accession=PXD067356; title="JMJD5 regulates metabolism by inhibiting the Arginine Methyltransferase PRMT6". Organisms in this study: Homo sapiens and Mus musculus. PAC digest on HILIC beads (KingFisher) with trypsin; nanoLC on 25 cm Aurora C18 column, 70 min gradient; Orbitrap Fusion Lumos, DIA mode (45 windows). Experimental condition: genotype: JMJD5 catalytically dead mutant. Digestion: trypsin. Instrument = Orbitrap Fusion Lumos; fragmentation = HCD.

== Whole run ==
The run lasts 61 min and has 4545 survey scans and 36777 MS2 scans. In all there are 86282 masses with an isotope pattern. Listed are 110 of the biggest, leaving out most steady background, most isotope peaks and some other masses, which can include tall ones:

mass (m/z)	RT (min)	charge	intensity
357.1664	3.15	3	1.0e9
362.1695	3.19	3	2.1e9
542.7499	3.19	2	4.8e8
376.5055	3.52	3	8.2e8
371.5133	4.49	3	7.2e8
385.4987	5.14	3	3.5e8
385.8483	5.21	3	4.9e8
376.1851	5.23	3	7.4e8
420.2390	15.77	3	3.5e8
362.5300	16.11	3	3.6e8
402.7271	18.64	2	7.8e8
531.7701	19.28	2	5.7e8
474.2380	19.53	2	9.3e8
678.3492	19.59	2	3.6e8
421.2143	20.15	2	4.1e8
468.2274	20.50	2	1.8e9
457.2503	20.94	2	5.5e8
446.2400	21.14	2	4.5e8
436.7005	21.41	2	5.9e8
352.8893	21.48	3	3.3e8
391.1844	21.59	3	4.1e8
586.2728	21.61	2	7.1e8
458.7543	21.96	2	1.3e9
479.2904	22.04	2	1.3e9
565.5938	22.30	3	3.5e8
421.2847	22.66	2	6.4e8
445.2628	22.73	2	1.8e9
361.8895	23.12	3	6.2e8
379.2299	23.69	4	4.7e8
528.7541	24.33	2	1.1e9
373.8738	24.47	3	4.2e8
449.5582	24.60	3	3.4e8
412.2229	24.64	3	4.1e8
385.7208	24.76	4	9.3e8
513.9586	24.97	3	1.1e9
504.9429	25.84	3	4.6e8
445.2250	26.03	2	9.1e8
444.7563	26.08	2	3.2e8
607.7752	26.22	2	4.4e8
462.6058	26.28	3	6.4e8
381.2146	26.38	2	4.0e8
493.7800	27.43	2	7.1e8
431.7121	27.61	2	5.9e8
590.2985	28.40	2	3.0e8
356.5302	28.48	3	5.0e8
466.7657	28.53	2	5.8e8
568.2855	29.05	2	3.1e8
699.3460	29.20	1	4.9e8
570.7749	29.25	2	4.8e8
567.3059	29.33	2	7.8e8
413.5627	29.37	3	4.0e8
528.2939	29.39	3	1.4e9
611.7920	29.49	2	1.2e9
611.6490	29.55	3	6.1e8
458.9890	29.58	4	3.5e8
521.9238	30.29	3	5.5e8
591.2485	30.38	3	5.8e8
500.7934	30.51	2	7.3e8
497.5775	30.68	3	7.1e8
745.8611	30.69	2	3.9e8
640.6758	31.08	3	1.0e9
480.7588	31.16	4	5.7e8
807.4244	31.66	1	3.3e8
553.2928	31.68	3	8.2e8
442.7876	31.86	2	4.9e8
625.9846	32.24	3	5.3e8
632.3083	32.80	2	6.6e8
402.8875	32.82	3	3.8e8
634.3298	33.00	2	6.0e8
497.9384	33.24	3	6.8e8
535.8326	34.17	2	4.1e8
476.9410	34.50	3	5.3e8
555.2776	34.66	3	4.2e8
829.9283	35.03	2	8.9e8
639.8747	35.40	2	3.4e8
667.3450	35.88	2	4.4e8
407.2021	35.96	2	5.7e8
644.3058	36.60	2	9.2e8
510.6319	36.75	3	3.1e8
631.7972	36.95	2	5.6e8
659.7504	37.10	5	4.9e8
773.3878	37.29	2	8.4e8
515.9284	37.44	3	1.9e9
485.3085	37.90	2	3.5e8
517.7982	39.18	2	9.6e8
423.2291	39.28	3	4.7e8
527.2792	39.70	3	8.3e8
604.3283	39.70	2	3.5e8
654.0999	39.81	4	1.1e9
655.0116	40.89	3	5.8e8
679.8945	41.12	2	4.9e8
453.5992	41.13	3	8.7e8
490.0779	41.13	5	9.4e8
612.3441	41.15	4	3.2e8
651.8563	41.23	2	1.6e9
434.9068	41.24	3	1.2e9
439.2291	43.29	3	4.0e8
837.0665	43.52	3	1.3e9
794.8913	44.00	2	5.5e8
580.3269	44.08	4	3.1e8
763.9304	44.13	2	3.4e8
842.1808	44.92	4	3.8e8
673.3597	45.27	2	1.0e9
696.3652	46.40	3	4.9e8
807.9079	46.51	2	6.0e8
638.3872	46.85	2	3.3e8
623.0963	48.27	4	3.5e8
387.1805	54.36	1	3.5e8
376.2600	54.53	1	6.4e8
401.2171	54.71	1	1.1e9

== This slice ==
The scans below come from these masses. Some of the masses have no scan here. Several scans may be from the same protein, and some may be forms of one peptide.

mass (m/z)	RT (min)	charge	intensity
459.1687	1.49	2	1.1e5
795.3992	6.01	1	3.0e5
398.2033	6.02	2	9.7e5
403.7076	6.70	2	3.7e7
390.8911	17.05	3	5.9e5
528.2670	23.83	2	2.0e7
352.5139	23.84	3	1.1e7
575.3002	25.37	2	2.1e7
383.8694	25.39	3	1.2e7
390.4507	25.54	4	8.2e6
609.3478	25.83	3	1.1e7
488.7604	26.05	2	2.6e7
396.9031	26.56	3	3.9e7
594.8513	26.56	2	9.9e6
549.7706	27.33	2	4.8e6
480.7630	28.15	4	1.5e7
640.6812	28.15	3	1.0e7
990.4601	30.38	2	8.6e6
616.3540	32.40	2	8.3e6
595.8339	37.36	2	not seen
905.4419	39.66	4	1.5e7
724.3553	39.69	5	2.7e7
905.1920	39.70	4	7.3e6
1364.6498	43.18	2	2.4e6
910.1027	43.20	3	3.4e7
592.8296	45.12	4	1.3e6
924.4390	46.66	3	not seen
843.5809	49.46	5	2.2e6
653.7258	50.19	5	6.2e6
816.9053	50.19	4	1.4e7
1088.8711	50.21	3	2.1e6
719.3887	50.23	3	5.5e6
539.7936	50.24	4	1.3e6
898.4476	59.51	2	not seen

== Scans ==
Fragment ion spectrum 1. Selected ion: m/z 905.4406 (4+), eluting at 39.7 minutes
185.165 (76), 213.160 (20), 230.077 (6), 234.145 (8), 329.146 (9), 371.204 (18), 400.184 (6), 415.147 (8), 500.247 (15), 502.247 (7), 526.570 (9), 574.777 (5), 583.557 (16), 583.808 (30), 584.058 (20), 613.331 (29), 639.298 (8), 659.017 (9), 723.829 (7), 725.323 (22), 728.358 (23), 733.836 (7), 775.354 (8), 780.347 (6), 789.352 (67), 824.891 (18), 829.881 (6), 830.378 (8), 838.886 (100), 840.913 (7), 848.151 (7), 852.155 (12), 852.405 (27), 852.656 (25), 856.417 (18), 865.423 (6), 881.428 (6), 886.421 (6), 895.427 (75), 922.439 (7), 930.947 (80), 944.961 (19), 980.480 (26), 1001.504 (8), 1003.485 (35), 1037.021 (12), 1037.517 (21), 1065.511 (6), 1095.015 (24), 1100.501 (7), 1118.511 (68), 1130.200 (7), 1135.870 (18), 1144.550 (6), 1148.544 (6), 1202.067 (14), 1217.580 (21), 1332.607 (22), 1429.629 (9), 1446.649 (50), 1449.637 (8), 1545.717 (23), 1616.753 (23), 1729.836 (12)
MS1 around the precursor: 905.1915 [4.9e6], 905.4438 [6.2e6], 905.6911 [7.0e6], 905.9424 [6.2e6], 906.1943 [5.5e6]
Putative peptide: VIPDSDAHRAGLQEGDQVLAVNDVDFQDIEHSK via the M+1 peak
Confidence: 99%
Could also be: nothing close
Identified fragments: 234.145 (y2), 371.204 (y3), 500.247 (y4), 613.331 (y5), 728.358 (y6), 856.417 (y7), 1003.485 (y8), 502.247 (y8^2), 1118.511 (y9), 1217.580 (y10), 1332.607 (y11), 1446.649 (y12), 723.829 (y12^2), 1545.717 (y13), 1616.753 (y14), 1729.836 (y15), 865.423 (y15^2), 1135.870 (y31^3), 852.155 (y31^4), 213.160 (b2), 895.427 (b17^2), 944.961 (b18^2), 1001.504 (b19^2), 1037.021 (b20^2), 1100.501 (y9-18), 1429.629 (y12-17), 886.421 (b17-18^2), 185.165 (a2), 230.077 (int(ND)), 329.146 (int(VND)), 400.184 (int(GDQV)), 415.147 (int(PDSD)), 852.405 (y31^4 M+1), 852.656 (y31^4 M+2), 1037.517 (b20^2 M+1)

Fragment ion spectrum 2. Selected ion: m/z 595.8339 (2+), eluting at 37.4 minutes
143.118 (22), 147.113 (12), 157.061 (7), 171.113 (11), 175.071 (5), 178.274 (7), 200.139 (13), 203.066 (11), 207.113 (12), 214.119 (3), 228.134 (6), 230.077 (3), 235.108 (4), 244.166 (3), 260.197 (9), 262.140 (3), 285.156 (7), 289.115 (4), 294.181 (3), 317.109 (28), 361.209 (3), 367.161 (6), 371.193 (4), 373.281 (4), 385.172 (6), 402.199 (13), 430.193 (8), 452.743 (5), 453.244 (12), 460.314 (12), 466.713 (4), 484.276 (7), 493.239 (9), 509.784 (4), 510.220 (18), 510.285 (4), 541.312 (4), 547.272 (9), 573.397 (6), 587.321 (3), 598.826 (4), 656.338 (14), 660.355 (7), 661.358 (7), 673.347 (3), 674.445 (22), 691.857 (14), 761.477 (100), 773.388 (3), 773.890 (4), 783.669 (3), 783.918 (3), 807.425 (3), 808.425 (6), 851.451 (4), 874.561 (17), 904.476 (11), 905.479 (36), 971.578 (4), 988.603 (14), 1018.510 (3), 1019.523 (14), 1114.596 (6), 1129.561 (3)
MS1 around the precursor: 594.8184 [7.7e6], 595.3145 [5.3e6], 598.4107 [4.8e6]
Putative peptide: SDNISTISILK
Confidence: 99%
Could also be: nothing close
Identified fragments: 147.113 (y1), 260.197 (y2), 373.281 (y3), 460.314 (y4), 573.397 (y5), 674.445 (y6), 761.477 (y7), 874.561 (y8), 988.603 (y9), 203.066 (b2), 317.109 (b3), 430.193 (b4), 971.578 (y9-17), 175.071 (a2), 289.115 (a3), 402.199 (a4), 587.321 (precursor-17^2), 200.139 (int(NI-28)), 228.134 (int(NI)), 230.077 (int(DN))

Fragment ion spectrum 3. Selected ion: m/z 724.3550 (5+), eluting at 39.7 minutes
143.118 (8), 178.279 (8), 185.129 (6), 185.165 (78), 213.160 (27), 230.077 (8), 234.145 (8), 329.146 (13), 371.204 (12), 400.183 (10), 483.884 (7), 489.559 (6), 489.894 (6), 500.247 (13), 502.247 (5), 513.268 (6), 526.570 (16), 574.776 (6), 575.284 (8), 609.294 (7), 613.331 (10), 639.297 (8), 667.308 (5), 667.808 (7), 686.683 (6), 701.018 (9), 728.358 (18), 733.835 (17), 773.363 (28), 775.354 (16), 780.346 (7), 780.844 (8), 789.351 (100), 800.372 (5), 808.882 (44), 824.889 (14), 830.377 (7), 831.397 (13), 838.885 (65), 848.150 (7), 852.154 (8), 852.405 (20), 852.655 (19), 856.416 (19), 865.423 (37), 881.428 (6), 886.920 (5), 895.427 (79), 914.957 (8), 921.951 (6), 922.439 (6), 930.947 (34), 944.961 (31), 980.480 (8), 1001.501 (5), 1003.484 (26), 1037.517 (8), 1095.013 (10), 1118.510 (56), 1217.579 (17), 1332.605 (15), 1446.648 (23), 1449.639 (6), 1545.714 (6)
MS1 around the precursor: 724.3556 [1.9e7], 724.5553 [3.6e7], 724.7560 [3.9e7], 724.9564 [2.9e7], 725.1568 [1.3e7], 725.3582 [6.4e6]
Putative peptide: VIPDSDAHRAGLQEGDQVLAVNDVDFQDIEHSK
Confidence: 99%
Could also be: nothing close
Identified fragments: 234.145 (y2), 371.204 (y3), 500.247 (y4), 613.331 (y5), 728.358 (y6), 856.416 (y7), 1003.484 (y8), 502.247 (y8^2), 1118.510 (y9), 1217.579 (y10), 609.294 (y10^2), 1332.605 (y11), 1446.648 (y12), 1545.714 (y13), 773.363 (y13^2), 808.882 (y14^2), 865.423 (y15^2), 914.957 (y16^2), 213.160 (b2), 831.397 (b16^2), 895.427 (b17^2), 944.961 (b18^2), 1001.501 (b19^2), 800.372 (y14-17^2), 886.920 (b17-17^2), 185.165 (a2), 185.129 (int(LA)), 230.077 (int(ND)), 329.146 (int(VND)), 400.183 (int(GDQV))

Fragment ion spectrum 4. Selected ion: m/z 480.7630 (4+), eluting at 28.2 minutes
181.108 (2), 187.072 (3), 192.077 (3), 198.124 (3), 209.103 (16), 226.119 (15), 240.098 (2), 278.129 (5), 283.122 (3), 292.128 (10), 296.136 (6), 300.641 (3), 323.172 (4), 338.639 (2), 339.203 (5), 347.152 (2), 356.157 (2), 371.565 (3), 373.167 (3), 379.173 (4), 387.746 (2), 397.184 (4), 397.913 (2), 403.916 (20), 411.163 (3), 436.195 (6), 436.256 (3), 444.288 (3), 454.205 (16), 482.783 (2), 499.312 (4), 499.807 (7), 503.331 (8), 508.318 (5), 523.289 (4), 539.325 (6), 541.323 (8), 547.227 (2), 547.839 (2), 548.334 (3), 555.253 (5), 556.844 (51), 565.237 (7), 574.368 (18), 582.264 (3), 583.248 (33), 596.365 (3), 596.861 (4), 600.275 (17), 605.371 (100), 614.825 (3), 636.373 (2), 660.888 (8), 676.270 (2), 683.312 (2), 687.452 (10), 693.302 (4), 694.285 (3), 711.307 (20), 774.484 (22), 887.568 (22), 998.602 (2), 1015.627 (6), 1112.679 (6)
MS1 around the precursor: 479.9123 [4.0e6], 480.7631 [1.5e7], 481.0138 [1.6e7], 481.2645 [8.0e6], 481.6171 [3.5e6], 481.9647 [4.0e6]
Putative peptide: AHSTGEQPPQLSLATRVK
Confidence: 99%
Could also be: nothing close
Identified fragments: 503.331 (y4), 574.368 (y5), 687.452 (y6), 774.484 (y7), 387.746 (y7^2), 887.568 (y8), 444.288 (y8^2), 1015.627 (y9), 508.318 (y9^2), 1112.679 (y10), 556.844 (y10^2), 371.565 (y10^3), 605.371 (y11^2), 403.916 (y11^3), 209.103 (b2), 296.136 (b3), 397.184 (b4), 454.205 (b5), 583.248 (b6), 292.128 (b6^2), 711.307 (b7), 356.157 (b7^2), 998.602 (y9-17), 499.312 (y9-18^2), 499.807 (y9-17^2), 547.839 (y10-18^2), 548.334 (y10-17^2), 596.365 (y11-18^2), 596.861 (y11-17^2), 660.888 (y12-17^2), 278.129 (b3-18), 379.173 (b4-18), 436.195 (b5-18), 565.237 (b6-18), 283.122 (b6-18^2), 693.302 (b7-18), 694.285 (b7-17), 347.152 (b7-18^2), 181.108 (a2), 555.253 (a6), 683.312 (a7), 187.072 (int(GE)), 198.124 (int(QP-28)), 226.119 (int(QP)), 323.172 (int(QPP)), 339.203 (int(PQL)), 436.256 (int(PPQL)), 523.289 (int(PPQLS)), 636.373 (int(PPQLSL))

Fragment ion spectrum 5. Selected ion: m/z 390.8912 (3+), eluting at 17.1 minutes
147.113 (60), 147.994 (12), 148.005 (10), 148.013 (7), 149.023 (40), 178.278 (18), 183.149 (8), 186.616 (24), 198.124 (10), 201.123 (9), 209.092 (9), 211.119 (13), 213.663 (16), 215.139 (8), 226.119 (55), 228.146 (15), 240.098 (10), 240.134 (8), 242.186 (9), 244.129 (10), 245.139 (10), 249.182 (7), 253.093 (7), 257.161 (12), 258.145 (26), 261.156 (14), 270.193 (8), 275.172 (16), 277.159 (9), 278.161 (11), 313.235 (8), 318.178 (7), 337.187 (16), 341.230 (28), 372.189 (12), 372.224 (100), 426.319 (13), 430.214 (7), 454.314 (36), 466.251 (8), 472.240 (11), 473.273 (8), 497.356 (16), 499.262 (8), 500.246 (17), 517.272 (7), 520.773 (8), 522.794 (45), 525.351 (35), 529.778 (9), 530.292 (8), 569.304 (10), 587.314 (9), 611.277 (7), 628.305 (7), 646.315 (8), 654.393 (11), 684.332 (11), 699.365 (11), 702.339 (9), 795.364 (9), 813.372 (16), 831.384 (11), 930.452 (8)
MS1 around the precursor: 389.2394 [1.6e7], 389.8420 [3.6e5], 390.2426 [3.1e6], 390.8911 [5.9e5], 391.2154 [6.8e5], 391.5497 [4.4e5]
Putative peptide: ARLLAEQQNK
Confidence: 99%
Could also be: nothing close
Identified fragments: 147.113 (y1), 261.156 (y2), 517.272 (y4), 646.315 (y5), 228.146 (b2), 341.230 (b3), 454.314 (b4), 525.351 (b5), 654.393 (b6), 244.129 (y2-17), 372.189 (y3-17), 499.262 (y4-18), 500.246 (y4-17), 628.305 (y5-18), 211.119 (b2-17), 313.235 (a3), 426.319 (a4), 497.356 (a5)

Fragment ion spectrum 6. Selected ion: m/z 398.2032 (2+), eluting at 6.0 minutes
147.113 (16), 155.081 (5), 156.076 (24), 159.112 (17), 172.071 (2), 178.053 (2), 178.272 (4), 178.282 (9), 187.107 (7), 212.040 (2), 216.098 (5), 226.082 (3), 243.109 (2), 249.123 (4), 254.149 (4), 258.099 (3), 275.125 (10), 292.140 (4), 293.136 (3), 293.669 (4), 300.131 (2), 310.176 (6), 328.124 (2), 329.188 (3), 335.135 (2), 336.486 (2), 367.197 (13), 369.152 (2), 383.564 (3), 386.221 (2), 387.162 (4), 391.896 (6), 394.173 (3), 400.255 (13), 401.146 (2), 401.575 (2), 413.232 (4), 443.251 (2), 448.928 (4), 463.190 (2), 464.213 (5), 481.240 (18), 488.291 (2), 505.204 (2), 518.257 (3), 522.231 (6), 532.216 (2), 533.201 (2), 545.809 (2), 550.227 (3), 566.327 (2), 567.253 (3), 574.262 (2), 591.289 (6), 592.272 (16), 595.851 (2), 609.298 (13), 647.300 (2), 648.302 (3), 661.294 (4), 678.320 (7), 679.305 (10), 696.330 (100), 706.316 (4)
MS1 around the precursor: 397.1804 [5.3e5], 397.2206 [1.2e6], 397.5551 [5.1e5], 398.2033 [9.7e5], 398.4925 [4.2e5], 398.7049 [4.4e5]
Putative peptide: VSQNGYK
Confidence: 99%
Could also be: nothing close
Identified fragments: 147.113 (y1), 310.176 (y2), 367.197 (y3), 481.240 (y4), 609.298 (y5), 696.330 (y6), 187.107 (b2), 464.213 (y4-17), 592.272 (y5-17), 678.320 (y6-18), 679.305 (y6-17), 159.112 (a2), 172.071 (int(NG)), 216.098 (int(SQ)), 243.109 (int(QN)), 300.131 (int(QNG)), 335.135 (int(NGY)), 387.162 (int(SQNG)), 463.190 (int(QNGY))

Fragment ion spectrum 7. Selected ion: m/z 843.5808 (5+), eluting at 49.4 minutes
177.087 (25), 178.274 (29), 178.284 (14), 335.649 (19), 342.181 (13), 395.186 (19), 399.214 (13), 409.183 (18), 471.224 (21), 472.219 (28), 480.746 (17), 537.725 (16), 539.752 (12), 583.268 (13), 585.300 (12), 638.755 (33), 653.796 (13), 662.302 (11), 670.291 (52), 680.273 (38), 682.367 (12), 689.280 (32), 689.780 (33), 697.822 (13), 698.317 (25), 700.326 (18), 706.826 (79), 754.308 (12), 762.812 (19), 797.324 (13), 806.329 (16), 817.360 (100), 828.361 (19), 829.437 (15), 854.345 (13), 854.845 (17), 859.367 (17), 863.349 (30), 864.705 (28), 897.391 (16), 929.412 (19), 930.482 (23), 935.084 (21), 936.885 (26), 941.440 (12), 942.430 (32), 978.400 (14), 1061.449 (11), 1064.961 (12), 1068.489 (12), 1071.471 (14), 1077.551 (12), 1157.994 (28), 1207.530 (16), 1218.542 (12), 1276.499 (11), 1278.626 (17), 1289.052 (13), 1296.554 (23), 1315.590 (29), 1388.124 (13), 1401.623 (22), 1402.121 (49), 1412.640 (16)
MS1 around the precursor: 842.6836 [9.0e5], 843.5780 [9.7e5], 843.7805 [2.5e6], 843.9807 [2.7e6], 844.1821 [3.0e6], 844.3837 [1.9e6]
Putative peptide: RSHSSDFPC(cam)SDTFSNFTFWREPLPPFENQDIHSASA
Confidence: 99%
Could also be: nothing close
Identified fragments: 177.087 (y2), 472.219 (y5), 585.300 (y6), 700.326 (y7), 942.430 (y9), 1071.471 (y10), 1218.542 (y11), 1315.590 (y12), 1412.640 (y13), 706.826 (y13^2), 670.291 (b6), 335.649 (b6^2), 817.360 (b7), 409.183 (b7^2), 537.725 (b9^2), 1276.499 (b11), 638.755 (b11^2), 689.280 (b12^2), 762.812 (b13^2), 806.329 (b14^2), 863.349 (b15^2), 936.885 (b16^2), 1296.554 (b21^2), 864.705 (b21^3), 1401.623 (b23^2), 697.822 (y13-18^2), 698.317 (y13-17^2), 897.391 (b8-17), 680.273 (b12-18^2), 797.324 (b14-18^2), 854.345 (b15-18^2), 854.845 (b15-17^2), 978.400 (b17-18^2), 342.181 (int(PPF)), 471.224 (int(PPFE)), 689.780 (b12^2 M+1), 1402.121 (b23^2 M+1)

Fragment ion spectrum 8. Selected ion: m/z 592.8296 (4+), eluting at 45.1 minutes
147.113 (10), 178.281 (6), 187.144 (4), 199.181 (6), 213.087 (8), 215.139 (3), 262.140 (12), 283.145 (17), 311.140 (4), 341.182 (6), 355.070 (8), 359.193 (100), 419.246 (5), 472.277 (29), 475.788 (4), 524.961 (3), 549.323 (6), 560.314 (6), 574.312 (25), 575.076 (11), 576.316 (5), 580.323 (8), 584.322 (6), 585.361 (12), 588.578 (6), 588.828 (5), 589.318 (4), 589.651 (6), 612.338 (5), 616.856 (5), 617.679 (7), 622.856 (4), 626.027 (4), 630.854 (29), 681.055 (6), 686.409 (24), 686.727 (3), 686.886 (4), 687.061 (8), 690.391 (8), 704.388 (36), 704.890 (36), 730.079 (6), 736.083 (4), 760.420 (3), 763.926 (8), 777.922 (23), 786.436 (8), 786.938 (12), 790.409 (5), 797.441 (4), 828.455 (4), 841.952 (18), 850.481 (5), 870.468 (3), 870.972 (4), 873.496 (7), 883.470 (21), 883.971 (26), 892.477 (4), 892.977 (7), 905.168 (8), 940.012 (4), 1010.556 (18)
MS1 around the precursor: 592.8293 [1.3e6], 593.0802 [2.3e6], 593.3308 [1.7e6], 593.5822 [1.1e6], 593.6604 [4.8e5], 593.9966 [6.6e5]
Putative peptide: YFLRPPVHHLFFQTLIPDK
Confidence: 99%
Could also be: nothing close
Identified fragments: 147.113 (y1), 262.140 (y2), 359.193 (y3), 472.277 (y4), 585.361 (y5), 686.409 (y6), 686.727 (y17^3), 311.140 (b2), 580.323 (b4), 873.496 (b7), 1010.556 (b8), 574.312 (b9^2), 630.854 (b10^2), 704.388 (b11^2), 777.922 (b12^2), 841.952 (b13^2), 892.477 (b14^2), 341.182 (y3-18), 797.441 (y7-17), 883.470 (b14-18^2), 883.971 (b14-17^2), 940.012 (b15-18^2), 283.145 (a2), 588.578 (precursor-17^4), 187.144 (int(TL-28)), 213.087 (int(PD)), 215.139 (int(TL)), 588.828 (precursor-17^4 M+1), 687.061 (y17^3 M+1), 704.890 (b11^2 M+1), 892.977 (b14^2 M+1)

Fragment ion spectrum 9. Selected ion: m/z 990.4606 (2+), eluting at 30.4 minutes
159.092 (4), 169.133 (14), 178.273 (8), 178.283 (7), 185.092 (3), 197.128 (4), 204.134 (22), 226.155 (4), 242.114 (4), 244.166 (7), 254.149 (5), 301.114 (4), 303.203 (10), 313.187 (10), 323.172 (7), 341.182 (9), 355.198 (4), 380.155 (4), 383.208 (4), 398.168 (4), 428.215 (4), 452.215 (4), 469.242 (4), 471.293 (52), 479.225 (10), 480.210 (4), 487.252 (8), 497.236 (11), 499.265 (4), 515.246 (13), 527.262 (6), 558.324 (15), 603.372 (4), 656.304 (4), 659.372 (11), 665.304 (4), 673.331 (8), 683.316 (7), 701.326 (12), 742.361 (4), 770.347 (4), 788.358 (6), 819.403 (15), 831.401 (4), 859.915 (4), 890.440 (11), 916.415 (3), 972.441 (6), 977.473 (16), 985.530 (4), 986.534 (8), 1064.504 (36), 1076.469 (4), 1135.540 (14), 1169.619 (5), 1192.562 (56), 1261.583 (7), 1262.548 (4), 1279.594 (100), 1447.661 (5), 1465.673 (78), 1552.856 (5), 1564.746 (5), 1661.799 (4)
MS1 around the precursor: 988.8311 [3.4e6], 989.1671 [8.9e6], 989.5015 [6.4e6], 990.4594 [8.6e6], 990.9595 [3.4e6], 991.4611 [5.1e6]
Putative peptide: SSSGPVWSGASSAC(cam)TSPAVGK
Confidence: 99%
Could also be: nothing close
Identified fragments: 204.134 (y2), 303.203 (y3), 471.293 (y5), 558.324 (y6), 659.372 (y7), 819.403 (y8), 890.440 (y9), 977.473 (y10), 1064.504 (y11), 1135.540 (y12), 1192.562 (y13), 1279.594 (y14), 1465.673 (y15), 1564.746 (y16), 1661.799 (y17), 831.401 (y17^2), 859.915 (y18^2), 515.246 (b6), 701.326 (b7), 788.358 (b8), 916.415 (b10), 1261.583 (y14-18), 1447.661 (y15-18), 301.114 (b4-18), 398.168 (b5-18), 497.236 (b6-18), 683.316 (b7-18), 770.347 (b8-18), 487.252 (a6), 673.331 (a7), 169.133 (int(PV-28)), 185.092 (int(SP)), 197.128 (int(PV)), 242.114 (int(SGP)), 254.149 (int(GPV)), 341.182 (int(SGPV)), 355.198 (int(SPAV)), 383.208 (int(PVW)), 527.262 (int(PVWSG)), 159.092 (W immonium)

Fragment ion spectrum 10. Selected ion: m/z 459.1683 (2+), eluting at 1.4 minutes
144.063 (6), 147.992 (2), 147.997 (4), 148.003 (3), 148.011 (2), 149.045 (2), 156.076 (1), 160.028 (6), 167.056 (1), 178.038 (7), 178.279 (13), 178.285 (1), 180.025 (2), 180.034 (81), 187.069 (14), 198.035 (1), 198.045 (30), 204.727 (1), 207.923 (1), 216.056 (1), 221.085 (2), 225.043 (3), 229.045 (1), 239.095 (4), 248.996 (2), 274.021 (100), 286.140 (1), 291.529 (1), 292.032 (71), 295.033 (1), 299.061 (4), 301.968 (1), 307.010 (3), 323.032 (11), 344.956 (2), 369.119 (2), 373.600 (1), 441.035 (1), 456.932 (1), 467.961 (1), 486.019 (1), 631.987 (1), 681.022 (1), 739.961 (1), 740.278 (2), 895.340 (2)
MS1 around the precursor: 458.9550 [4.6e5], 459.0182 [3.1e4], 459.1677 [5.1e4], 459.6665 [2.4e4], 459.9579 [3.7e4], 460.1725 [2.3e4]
Putative peptide: no peptide assigned

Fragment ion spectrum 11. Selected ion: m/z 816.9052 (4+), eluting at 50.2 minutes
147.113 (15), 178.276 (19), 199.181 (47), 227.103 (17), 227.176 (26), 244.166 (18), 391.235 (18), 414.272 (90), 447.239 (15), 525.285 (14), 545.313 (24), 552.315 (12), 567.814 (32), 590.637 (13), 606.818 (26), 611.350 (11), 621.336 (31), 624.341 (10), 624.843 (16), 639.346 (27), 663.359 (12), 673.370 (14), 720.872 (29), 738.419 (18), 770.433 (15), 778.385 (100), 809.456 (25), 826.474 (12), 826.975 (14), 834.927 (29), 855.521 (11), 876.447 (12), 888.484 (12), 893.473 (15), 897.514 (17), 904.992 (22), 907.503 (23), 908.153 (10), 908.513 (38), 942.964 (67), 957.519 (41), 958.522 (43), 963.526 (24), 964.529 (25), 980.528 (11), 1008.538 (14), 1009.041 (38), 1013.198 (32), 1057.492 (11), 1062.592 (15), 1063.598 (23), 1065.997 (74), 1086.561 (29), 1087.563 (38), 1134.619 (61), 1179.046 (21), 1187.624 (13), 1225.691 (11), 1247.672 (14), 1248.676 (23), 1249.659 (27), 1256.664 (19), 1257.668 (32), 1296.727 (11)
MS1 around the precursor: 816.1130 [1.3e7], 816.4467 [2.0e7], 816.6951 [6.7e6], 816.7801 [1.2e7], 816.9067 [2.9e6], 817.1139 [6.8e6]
Putative peptide: RSRHLGADGVYLDDLTDMDPEVAALYFPK
Confidence: 99%
Could also be: nothing close
Identified fragments: 147.113 (y1), 244.166 (y2), 391.235 (y3), 738.419 (y6), 809.456 (y7), 1134.619 (y10), 567.814 (y10^2), 1249.659 (y11), 893.473 (b8), 447.239 (b8^2), 525.285 (b10^2), 606.818 (b11^2), 663.359 (b12^2), 720.872 (b13^2), 778.385 (b14^2), 834.927 (b15^2), 590.637 (b16^3), 942.964 (b17^2), 1065.997 (b19^2), 1179.046 (b21^2), 876.447 (b8-17), 1057.492 (b19-17^2), 227.103 (int(PE))
Probable second peptide in the scan: GPTVGGGLPGIGVQGLEGNLQMPGIK, 3+, precursor 816.11. Ions: 414.272 (y4), 545.313 (y5), 639.346 (b8), 673.370 (y6), 957.519 (y9), 963.526 (b12), 1062.592 (b13), 1086.561 (y10), 1247.672 (b15), 1256.664 (y12)

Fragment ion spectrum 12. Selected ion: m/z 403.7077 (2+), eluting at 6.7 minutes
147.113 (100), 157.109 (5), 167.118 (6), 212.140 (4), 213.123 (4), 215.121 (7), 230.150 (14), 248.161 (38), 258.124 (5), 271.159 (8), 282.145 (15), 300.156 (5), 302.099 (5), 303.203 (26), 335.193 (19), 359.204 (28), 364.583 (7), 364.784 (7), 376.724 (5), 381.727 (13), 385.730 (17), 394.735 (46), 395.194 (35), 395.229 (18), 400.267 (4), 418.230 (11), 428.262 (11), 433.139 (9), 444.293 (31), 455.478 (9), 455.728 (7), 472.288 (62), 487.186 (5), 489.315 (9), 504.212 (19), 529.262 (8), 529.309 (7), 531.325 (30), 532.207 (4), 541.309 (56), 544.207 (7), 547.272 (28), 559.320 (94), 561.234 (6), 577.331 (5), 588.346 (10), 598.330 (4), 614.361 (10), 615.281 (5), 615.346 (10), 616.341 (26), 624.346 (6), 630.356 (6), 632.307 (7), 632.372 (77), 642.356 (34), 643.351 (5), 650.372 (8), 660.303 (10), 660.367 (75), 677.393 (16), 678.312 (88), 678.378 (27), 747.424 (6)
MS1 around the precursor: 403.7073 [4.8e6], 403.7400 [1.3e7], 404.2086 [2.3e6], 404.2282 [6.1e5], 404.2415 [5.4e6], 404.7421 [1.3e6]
Putative peptide: MSGLDGVK
Confidence: 70%
Could also be: nothing close
Identified fragments: 147.113 (y1), 303.203 (y3), 418.230 (y4), 504.212 (b5), 561.234 (b6), 660.303 (b7), 632.307 (a7), 395.194 (precursor-17^2)

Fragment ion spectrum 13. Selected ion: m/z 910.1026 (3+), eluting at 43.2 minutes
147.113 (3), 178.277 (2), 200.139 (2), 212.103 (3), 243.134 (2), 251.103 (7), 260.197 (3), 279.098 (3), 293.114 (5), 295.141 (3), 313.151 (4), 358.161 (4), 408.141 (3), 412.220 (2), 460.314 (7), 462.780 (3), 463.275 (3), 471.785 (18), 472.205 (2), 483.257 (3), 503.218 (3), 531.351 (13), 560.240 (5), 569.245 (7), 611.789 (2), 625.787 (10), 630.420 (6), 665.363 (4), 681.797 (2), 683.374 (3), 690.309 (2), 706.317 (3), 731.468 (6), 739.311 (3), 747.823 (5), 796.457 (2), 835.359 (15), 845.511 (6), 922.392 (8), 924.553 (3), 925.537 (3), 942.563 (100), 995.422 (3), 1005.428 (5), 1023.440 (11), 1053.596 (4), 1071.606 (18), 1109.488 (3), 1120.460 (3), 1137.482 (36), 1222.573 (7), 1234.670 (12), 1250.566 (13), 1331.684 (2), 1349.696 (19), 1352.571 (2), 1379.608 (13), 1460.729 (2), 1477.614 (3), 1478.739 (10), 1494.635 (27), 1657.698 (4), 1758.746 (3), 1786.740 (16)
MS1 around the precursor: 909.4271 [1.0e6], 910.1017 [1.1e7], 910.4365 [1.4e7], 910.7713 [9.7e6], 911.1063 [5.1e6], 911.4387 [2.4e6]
Putative peptide: AAYDREESTNLEDYEPNTVASLLK
Confidence: 99%
Could also be: nothing close
Identified fragments: 147.113 (y1), 260.197 (y2), 460.314 (y4), 531.351 (y5), 630.420 (y6), 731.468 (y7), 845.511 (y8), 942.563 (y9), 471.785 (y9^2), 1071.606 (y10), 1234.670 (y11), 1349.696 (y12), 1478.739 (y13), 706.317 (b6), 835.359 (b7), 922.392 (b8), 1023.440 (b9), 1137.482 (b10), 569.245 (b10^2), 1250.566 (b11), 625.787 (b11^2), 1379.608 (b12), 690.309 (b12^2), 1494.635 (b13), 747.823 (b13^2), 1657.698 (b14), 1786.740 (b15), 924.553 (y9-18), 925.537 (y9-17), 462.780 (y9-18^2), 463.275 (y9-17^2), 1053.596 (y10-18), 1331.684 (y12-18), 1460.729 (y13-18), 1005.428 (b9-18), 503.218 (b9-18^2), 1120.460 (b10-17), 681.797 (b12-17^2), 1477.614 (b13-17), 739.311 (b13-17^2), 1109.488 (a10), 1222.573 (a11), 1758.746 (a15), 212.103 (int(PN)), 243.134 (int(LE)), 251.103 (int(YD-28)), 279.098 (int(YD)), 293.114 (int(YE)), 295.141 (int(PNT-18)), 313.151 (int(PNT)), 358.161 (int(LED)), 408.141 (int(EDY)), 412.220 (int(PNTV)), 472.205 (int(NLED)), 483.257 (int(PNTVA))

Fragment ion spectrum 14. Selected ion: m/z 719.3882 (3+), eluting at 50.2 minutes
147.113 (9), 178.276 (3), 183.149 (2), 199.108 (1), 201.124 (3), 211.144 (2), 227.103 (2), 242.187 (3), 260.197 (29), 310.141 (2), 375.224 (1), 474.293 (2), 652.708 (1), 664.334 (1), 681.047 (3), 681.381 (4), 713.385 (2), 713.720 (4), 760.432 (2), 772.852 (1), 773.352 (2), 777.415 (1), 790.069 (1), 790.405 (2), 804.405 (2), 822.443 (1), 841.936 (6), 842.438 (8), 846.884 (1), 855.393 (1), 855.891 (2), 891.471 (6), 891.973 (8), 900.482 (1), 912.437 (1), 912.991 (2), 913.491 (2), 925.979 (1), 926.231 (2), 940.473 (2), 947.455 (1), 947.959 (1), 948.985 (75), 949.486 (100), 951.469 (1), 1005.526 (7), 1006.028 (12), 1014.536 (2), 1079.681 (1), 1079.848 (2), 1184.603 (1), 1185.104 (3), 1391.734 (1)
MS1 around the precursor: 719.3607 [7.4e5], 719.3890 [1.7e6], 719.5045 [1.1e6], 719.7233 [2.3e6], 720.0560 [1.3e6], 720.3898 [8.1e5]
Putative peptide: DIQRFFSGYGRLLEVDLK
Confidence: 99%
Could also be: nothing close
Identified fragments: 147.113 (y1), 260.197 (y2), 375.224 (y3), 474.293 (y4), 822.443 (y14^2), 681.047 (y17^3), 951.469 (b8), 664.334 (b11^2), 777.415 (b13^2), 841.936 (b14^2), 891.471 (b15^2), 948.985 (b16^2), 1005.526 (b17^2), 242.187 (y2-18), 891.973 (y15-17^2), 940.473 (b16-17^2), 201.124 (a2), 713.385 (precursor-18^3), 713.720 (precursor-17^3), 681.381 (y17^3 M+1), 842.438 (b14^2 M+1), 949.486 (b16^2 M+1), 1006.028 (b17^2 M+1)

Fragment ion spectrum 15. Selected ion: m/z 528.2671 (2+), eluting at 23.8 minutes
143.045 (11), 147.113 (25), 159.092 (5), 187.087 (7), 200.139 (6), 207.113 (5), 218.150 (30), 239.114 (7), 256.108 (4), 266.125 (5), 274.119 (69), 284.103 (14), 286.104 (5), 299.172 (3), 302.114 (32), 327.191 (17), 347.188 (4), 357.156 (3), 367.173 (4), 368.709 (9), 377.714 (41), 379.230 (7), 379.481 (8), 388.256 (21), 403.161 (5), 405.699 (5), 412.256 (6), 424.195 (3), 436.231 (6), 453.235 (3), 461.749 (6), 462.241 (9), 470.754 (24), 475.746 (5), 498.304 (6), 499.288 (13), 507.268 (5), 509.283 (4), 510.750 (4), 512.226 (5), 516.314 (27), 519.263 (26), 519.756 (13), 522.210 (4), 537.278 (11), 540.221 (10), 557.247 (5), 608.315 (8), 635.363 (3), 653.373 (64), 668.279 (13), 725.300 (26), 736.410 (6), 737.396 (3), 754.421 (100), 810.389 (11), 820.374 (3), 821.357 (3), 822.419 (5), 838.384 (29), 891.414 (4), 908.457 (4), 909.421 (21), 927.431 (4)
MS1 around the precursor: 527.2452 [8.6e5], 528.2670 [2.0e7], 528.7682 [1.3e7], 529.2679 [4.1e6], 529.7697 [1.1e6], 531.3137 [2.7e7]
Putative peptide: DWTHQGIAK
Confidence: 99%
Could also be: nothing close
Identified fragments: 147.113 (y1), 218.150 (y2), 388.256 (y4), 516.314 (y5), 653.373 (y6), 327.191 (y6^2), 754.421 (y7), 377.714 (y7^2), 470.754 (y8^2), 302.114 (b2), 403.161 (b3), 540.221 (b4), 668.279 (b5), 725.300 (b6), 838.384 (b7), 909.421 (b8), 200.139 (y2-18), 499.288 (y5-17), 736.410 (y7-18), 737.396 (y7-17), 368.709 (y7-18^2), 461.749 (y8-18^2), 462.241 (y8-17^2), 284.103 (b2-18), 522.210 (b4-18), 820.374 (b7-18), 821.357 (b7-17), 891.414 (b8-18), 274.119 (a2), 512.226 (a4), 810.389 (a7), 519.263 (precursor-18^2), 519.756 (precursor-17^2), 239.114 (int(TH)), 266.125 (int(HQ)), 299.172 (int(QGI)), 367.173 (int(THQ)), 424.195 (int(THQG)), 436.231 (int(HQGI)), 159.092 (W immonium)

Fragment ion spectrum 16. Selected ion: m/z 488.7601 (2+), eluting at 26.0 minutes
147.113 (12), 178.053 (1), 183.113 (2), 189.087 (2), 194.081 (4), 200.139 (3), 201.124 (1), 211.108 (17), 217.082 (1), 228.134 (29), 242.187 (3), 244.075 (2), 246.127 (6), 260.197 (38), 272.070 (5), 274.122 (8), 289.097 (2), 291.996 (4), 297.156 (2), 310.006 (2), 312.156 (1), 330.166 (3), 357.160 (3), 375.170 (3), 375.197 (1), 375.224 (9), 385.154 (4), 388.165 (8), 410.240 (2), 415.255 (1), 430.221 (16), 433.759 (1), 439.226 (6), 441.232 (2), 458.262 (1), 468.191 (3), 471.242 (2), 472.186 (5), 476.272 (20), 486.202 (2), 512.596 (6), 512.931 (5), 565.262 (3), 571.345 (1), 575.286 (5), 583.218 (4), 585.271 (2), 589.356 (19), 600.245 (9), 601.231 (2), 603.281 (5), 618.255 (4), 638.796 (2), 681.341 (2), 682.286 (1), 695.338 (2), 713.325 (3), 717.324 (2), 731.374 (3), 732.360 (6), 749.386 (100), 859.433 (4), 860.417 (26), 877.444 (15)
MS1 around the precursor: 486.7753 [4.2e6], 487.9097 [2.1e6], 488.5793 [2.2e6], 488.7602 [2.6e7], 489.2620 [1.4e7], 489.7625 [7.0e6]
Putative peptide: VQC(cam)LTDIK
Confidence: 99%
Could also be: nothing close
Identified fragments: 147.113 (y1), 260.197 (y2), 375.224 (y3), 476.272 (y4), 589.356 (y5), 749.386 (y6), 375.197 (y6^2), 877.444 (y7), 439.226 (y7^2), 228.134 (b2), 388.165 (b3), 717.324 (b6), 242.187 (y2-18), 458.262 (y4-18), 571.345 (y5-18), 731.374 (y6-18), 732.360 (y6-17), 859.433 (y7-18), 860.417 (y7-17), 430.221 (y7-18^2), 211.108 (b2-17), 585.271 (b5-17), 200.139 (a2), 189.087 (int(TD-28)), 217.082 (int(TD)), 246.127 (int(C(cam)L-28)), 274.122 (int(C(cam)L)), 289.097 (int(QC(cam))), 312.156 (int(LTD-18)), 330.166 (int(LTD)), 357.160 (int(C(cam)LT-18)), 375.170 (int(C(cam)LT))

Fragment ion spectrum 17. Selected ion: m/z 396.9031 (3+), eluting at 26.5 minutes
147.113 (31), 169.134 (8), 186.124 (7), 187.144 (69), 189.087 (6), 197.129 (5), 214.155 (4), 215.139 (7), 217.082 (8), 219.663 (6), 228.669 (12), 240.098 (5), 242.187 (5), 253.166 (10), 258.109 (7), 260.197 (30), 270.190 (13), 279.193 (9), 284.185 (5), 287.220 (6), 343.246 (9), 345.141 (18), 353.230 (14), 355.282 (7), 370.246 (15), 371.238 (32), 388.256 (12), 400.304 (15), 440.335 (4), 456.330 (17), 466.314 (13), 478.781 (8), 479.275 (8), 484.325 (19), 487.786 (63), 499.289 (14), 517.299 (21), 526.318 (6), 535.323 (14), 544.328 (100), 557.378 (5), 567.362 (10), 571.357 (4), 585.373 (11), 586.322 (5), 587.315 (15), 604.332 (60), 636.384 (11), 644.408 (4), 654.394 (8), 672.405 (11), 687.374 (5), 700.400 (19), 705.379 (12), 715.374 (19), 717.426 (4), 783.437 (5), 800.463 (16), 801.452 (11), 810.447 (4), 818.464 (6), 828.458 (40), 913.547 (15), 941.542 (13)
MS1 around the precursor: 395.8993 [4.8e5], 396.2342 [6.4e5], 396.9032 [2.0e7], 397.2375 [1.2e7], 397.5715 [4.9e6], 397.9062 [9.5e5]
Putative peptide: TLRLTSEQLK
Confidence: 99%
Could also be: nothing close
Identified fragments: 147.113 (y1), 260.197 (y2), 388.256 (y3), 517.299 (y4), 604.332 (y5), 705.379 (y6), 818.464 (y7), 487.786 (y8^2), 544.328 (y9^2), 215.139 (b2), 371.238 (b3), 186.124 (b3^2), 484.325 (b4), 585.373 (b5), 672.405 (b6), 801.452 (b7), 242.187 (y2-18), 370.246 (y3-18), 499.289 (y4-18), 586.322 (y5-18), 687.374 (y6-18), 478.781 (y8-18^2), 479.275 (y8-17^2), 535.323 (y9-18^2), 197.129 (b2-18), 353.230 (b3-18), 466.314 (b4-18), 567.362 (b5-18), 284.185 (b5-18^2), 654.394 (b6-18), 783.437 (b7-18), 187.144 (a2), 343.246 (a3), 456.330 (a4), 557.378 (a5), 644.408 (a6), 189.087 (int(TS)), 217.082 (int(SE)), 240.098 (int(EQ-18)), 258.109 (int(EQ)), 345.141 (int(SEQ))

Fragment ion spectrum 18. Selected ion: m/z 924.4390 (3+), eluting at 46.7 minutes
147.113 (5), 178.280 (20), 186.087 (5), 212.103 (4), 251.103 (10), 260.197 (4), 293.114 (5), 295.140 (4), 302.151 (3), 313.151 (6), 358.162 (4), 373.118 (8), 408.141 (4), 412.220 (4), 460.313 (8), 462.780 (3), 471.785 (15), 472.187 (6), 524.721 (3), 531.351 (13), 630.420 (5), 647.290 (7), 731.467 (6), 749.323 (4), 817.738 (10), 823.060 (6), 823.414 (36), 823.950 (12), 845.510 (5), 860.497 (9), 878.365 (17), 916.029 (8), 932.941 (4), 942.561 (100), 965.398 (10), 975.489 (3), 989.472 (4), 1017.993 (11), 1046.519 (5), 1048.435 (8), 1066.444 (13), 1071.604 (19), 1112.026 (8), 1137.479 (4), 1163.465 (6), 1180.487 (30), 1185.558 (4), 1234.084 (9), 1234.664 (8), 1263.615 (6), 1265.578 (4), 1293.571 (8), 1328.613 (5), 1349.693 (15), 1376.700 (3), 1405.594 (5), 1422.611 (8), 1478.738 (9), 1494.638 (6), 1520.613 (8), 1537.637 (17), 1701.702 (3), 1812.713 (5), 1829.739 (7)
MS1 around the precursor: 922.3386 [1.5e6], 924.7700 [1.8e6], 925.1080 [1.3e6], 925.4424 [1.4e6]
Relative to scan 13, this peptide measures about 43.01 Da heavier. The peaks in common include scan 13's y7, y8, y9, y9^2, y10, y11, y12 and y13. Shifted by that mass: scan 13's b6 to 749.323, b7 to 878.365, b8 to 965.398, b9 to 1066.444, b10 to 1180.487.
Putative peptide: (carb)-AAYDREESTNLEDYEPNTVASLLK
Confidence: 85%
Could also be: nothing close
Identified fragments: 147.113 (y1), 260.197 (y2), 460.313 (y4), 531.351 (y5), 630.420 (y6), 731.467 (y7), 845.510 (y8), 942.561 (y9), 471.785 (y9^2), 1071.604 (y10), 1234.664 (y11), 1349.693 (y12), 1478.738 (y13), 186.087 (b2), 749.323 (b6), 878.365 (b7), 965.398 (b8), 1066.444 (b9), 1180.487 (b10), 1293.571 (b11), 647.290 (b11^2), 1422.611 (b12), 1537.637 (b13), 1829.739 (b15), 462.780 (y9-18^2), 1048.435 (b9-18), 524.721 (b9-18^2), 1163.465 (b10-17), 1405.594 (b12-17), 1520.613 (b13-17), 1812.713 (b15-17), 1265.578 (a11), 212.103 (int(PN)), 293.114 (int(YE)), 295.140 (int(PNT-18)), 313.151 (int(PNT)), 358.162 (int(LED)), 408.141 (int(EDY)), 412.220 (int(PNTV))

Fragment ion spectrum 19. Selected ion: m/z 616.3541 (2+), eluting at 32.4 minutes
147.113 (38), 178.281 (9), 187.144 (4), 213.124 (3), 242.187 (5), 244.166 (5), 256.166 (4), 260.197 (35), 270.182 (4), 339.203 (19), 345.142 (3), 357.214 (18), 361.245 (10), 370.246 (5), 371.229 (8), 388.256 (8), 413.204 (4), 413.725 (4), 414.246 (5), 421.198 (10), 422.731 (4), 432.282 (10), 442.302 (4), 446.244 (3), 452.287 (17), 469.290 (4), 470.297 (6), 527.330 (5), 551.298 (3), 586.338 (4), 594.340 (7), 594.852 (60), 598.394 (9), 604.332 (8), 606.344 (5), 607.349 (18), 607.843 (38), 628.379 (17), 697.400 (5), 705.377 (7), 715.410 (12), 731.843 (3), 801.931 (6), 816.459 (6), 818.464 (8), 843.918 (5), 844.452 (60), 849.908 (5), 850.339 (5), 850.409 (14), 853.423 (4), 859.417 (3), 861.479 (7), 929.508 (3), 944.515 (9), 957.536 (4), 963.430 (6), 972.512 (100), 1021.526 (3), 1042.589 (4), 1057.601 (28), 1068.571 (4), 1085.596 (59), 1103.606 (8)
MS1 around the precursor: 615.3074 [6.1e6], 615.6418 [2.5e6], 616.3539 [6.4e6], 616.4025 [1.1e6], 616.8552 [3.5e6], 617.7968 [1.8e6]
Compared with scan 17, this peptide measures about 43.01 Da heavier. Recurring here: scan 17's y1, y2, y3, y5, y6 and y7. Moved by the same mass: that scan's b3 to 414.246, b4 to 527.330, b5 to 628.379, b6 to 715.410, b7 to 844.452.
Putative peptide: (carb)-TLRLTSEQLK
Confidence: 85%
Could also be: nothing close
Identified fragments: 147.113 (y1), 260.197 (y2), 388.256 (y3), 604.332 (y5), 705.377 (y6), 818.464 (y7), 414.246 (b3), 527.330 (b4), 628.379 (b5), 715.410 (b6), 844.452 (b7), 422.731 (b7^2), 972.512 (b8), 1085.596 (b9), 242.187 (y2-18), 370.246 (y3-18), 371.229 (y3-17), 957.536 (y8-17), 697.400 (b6-18), 413.725 (b7-18^2), 1068.571 (b9-17), 816.459 (a7), 944.515 (a8), 1057.601 (a9), 607.349 (precursor-18^2), 607.843 (precursor-17^2), 345.142 (int(SEQ))

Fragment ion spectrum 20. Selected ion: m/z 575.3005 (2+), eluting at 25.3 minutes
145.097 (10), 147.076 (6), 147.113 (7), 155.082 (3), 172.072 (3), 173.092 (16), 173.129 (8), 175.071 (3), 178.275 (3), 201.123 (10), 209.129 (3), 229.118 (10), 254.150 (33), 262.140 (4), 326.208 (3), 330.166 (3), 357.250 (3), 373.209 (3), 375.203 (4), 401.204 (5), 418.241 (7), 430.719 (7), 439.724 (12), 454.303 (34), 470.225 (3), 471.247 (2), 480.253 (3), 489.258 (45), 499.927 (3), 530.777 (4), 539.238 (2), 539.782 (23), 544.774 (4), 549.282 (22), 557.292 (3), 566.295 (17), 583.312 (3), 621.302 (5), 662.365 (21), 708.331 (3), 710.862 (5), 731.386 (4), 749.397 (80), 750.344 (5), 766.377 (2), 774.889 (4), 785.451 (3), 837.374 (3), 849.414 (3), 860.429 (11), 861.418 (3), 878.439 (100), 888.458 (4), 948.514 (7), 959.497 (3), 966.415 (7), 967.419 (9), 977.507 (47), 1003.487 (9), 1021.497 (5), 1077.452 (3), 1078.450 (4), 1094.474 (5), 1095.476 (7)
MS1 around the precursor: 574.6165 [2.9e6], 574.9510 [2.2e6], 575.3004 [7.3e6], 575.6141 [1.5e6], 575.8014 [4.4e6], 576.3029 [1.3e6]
Putative peptide: ATVESIMRDK
Confidence: 99%
Could also be: nothing close
Identified fragments: 147.113 (y1), 262.140 (y2), 418.241 (y3), 549.282 (y4), 662.365 (y5), 749.397 (y6), 375.203 (y6^2), 878.439 (y7), 439.724 (y7^2), 977.507 (y8), 489.258 (y8^2), 539.782 (y9^2), 173.092 (b2), 401.204 (b4), 888.458 (b8), 1003.487 (b9), 731.386 (y6-18), 860.429 (y7-18), 861.418 (y7-17), 430.719 (y7-18^2), 959.497 (y8-18), 480.253 (y8-18^2), 530.777 (y9-18^2), 155.082 (b2-18), 254.150 (b3-18), 470.225 (b5-18), 583.312 (b6-18), 145.097 (a2), 373.209 (a4), 566.295 (precursor-18^2), 173.129 (int(TV-28)), 201.123 (int(TV)), 229.118 (int(VE)), 330.166 (int(TVE))

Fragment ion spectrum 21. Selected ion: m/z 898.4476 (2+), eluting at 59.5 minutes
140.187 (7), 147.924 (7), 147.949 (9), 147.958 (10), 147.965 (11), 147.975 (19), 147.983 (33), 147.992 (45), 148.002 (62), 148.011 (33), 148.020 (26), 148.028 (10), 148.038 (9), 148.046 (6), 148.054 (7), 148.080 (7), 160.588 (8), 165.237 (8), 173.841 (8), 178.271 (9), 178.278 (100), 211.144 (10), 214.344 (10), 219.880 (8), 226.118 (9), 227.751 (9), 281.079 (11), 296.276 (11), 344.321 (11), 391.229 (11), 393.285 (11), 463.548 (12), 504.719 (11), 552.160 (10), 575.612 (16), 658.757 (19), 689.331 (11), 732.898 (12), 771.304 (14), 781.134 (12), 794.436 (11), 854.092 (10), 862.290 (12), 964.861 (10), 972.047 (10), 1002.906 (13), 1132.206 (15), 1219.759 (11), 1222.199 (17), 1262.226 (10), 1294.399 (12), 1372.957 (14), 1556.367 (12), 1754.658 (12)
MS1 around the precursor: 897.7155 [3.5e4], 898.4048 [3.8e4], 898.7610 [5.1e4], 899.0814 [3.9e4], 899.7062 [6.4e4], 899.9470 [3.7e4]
Putative peptide: not identified

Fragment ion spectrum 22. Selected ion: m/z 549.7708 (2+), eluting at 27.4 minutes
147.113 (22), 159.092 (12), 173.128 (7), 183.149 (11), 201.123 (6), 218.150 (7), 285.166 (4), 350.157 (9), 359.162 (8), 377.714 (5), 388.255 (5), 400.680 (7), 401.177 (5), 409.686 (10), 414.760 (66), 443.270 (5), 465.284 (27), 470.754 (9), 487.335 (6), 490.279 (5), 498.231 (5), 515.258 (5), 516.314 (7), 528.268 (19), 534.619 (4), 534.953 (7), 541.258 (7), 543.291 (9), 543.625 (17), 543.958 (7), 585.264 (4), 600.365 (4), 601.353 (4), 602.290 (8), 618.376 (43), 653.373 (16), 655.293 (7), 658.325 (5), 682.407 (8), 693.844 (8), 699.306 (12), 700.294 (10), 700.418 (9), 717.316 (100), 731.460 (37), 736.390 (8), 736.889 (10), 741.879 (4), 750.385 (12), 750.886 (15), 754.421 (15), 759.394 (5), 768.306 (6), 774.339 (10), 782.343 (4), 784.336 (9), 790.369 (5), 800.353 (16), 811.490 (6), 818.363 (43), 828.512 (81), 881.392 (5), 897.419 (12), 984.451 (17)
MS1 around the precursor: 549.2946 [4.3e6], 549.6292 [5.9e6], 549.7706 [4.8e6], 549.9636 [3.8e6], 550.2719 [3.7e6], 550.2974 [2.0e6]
Putative peptide: (carb)-DWTHQGIAK
Confidence: 35%
Could also be: nothing close
Identified fragments: 147.113 (y1), 218.150 (y2), 388.255 (y4), 516.314 (y5), 653.373 (y6), 754.421 (y7), 377.714 (y7^2), 470.754 (y8^2), 768.306 (b6), 881.392 (b7), 201.123 (y2-17), 541.258 (precursor-17^2), 159.092 (W immonium)

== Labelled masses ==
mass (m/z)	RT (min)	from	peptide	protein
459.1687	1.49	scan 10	unlabelled	-
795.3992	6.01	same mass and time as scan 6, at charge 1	VSQNGYK	LPIN1
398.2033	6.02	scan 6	VSQNGYK	LPIN1
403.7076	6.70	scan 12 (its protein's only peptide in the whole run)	MSGLDGVK (uncertain)	TSPYL1, if the peptide is right (rests on one peptide)
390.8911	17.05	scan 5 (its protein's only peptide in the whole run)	ARLLAEQQNK	C9orf78 (or a close relative) (rests on one peptide)
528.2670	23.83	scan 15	DWTHQGIAK	LPIN1 (or a close relative)
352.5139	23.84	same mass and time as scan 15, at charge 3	DWTHQGIAK	LPIN1 (or a close relative)
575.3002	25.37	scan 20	ATVESIMRDK	LPIN1
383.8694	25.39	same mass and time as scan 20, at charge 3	ATVESIMRDK	LPIN1
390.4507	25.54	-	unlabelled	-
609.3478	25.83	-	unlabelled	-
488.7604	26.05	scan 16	VQC(cam)LTDIK	LPIN1
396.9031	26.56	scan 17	TLRLTSEQLK	LPIN1
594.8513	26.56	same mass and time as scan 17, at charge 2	TLRLTSEQLK	LPIN1
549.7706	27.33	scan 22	(carb)-DWTHQGIAK (only a guess)	LPIN1 (or a close relative), if the peptide is right
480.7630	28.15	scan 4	AHSTGEQPPQLSLATRVK	LPIN1
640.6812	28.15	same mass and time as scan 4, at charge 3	AHSTGEQPPQLSLATRVK	LPIN1
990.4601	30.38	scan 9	SSSGPVWSGASSAC(cam)TSPAVGK	GTSE1
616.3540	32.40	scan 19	(carb)-TLRLTSEQLK	LPIN1
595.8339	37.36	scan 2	SDNISTISILK	BBS7
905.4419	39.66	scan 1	VIPDSDAHRAGLQEGDQVLAVNDVDFQDIEHSK via the M+1 peak	PDZD11
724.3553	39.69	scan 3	VIPDSDAHRAGLQEGDQVLAVNDVDFQDIEHSK	PDZD11
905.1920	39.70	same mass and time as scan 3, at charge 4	VIPDSDAHRAGLQEGDQVLAVNDVDFQDIEHSK	PDZD11
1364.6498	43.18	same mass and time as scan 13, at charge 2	AAYDREESTNLEDYEPNTVASLLK	RALBP1
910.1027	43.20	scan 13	AAYDREESTNLEDYEPNTVASLLK	RALBP1
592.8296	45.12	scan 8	YFLRPPVHHLFFQTLIPDK	SIMC1
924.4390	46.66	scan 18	(carb)-AAYDREESTNLEDYEPNTVASLLK	RALBP1
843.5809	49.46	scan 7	RSHSSDFPC(cam)SDTFSNFTFWREPLPPFENQDIHSASA	LPIN1
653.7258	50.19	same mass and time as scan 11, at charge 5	RSRHLGADGVYLDDLTDMDPEVAALYFPK	LPIN1
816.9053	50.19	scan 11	RSRHLGADGVYLDDLTDMDPEVAALYFPK	LPIN1
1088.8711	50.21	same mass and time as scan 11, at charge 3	RSRHLGADGVYLDDLTDMDPEVAALYFPK	LPIN1
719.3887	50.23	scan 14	DIQRFFSGYGRLLEVDLK	SRSF6
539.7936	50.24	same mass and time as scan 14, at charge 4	DIQRFFSGYGRLLEVDLK	SRSF6
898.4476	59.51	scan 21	unlabelled	-

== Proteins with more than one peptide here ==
- Scans 4, 6, 7, 11, 15, 16, 17, 19 and 20: 8 peptides of Phosphatidate phosphatase LPIN1 (LPIN1, Q14693). These scans cover residues 388-416, 536-545, 578-595, 627-636, 699-707, 712-718, 777-784 and 855-890 of its 890 residues. 1 of the peptides could also come from a close relative. Scan 22 may belong here too.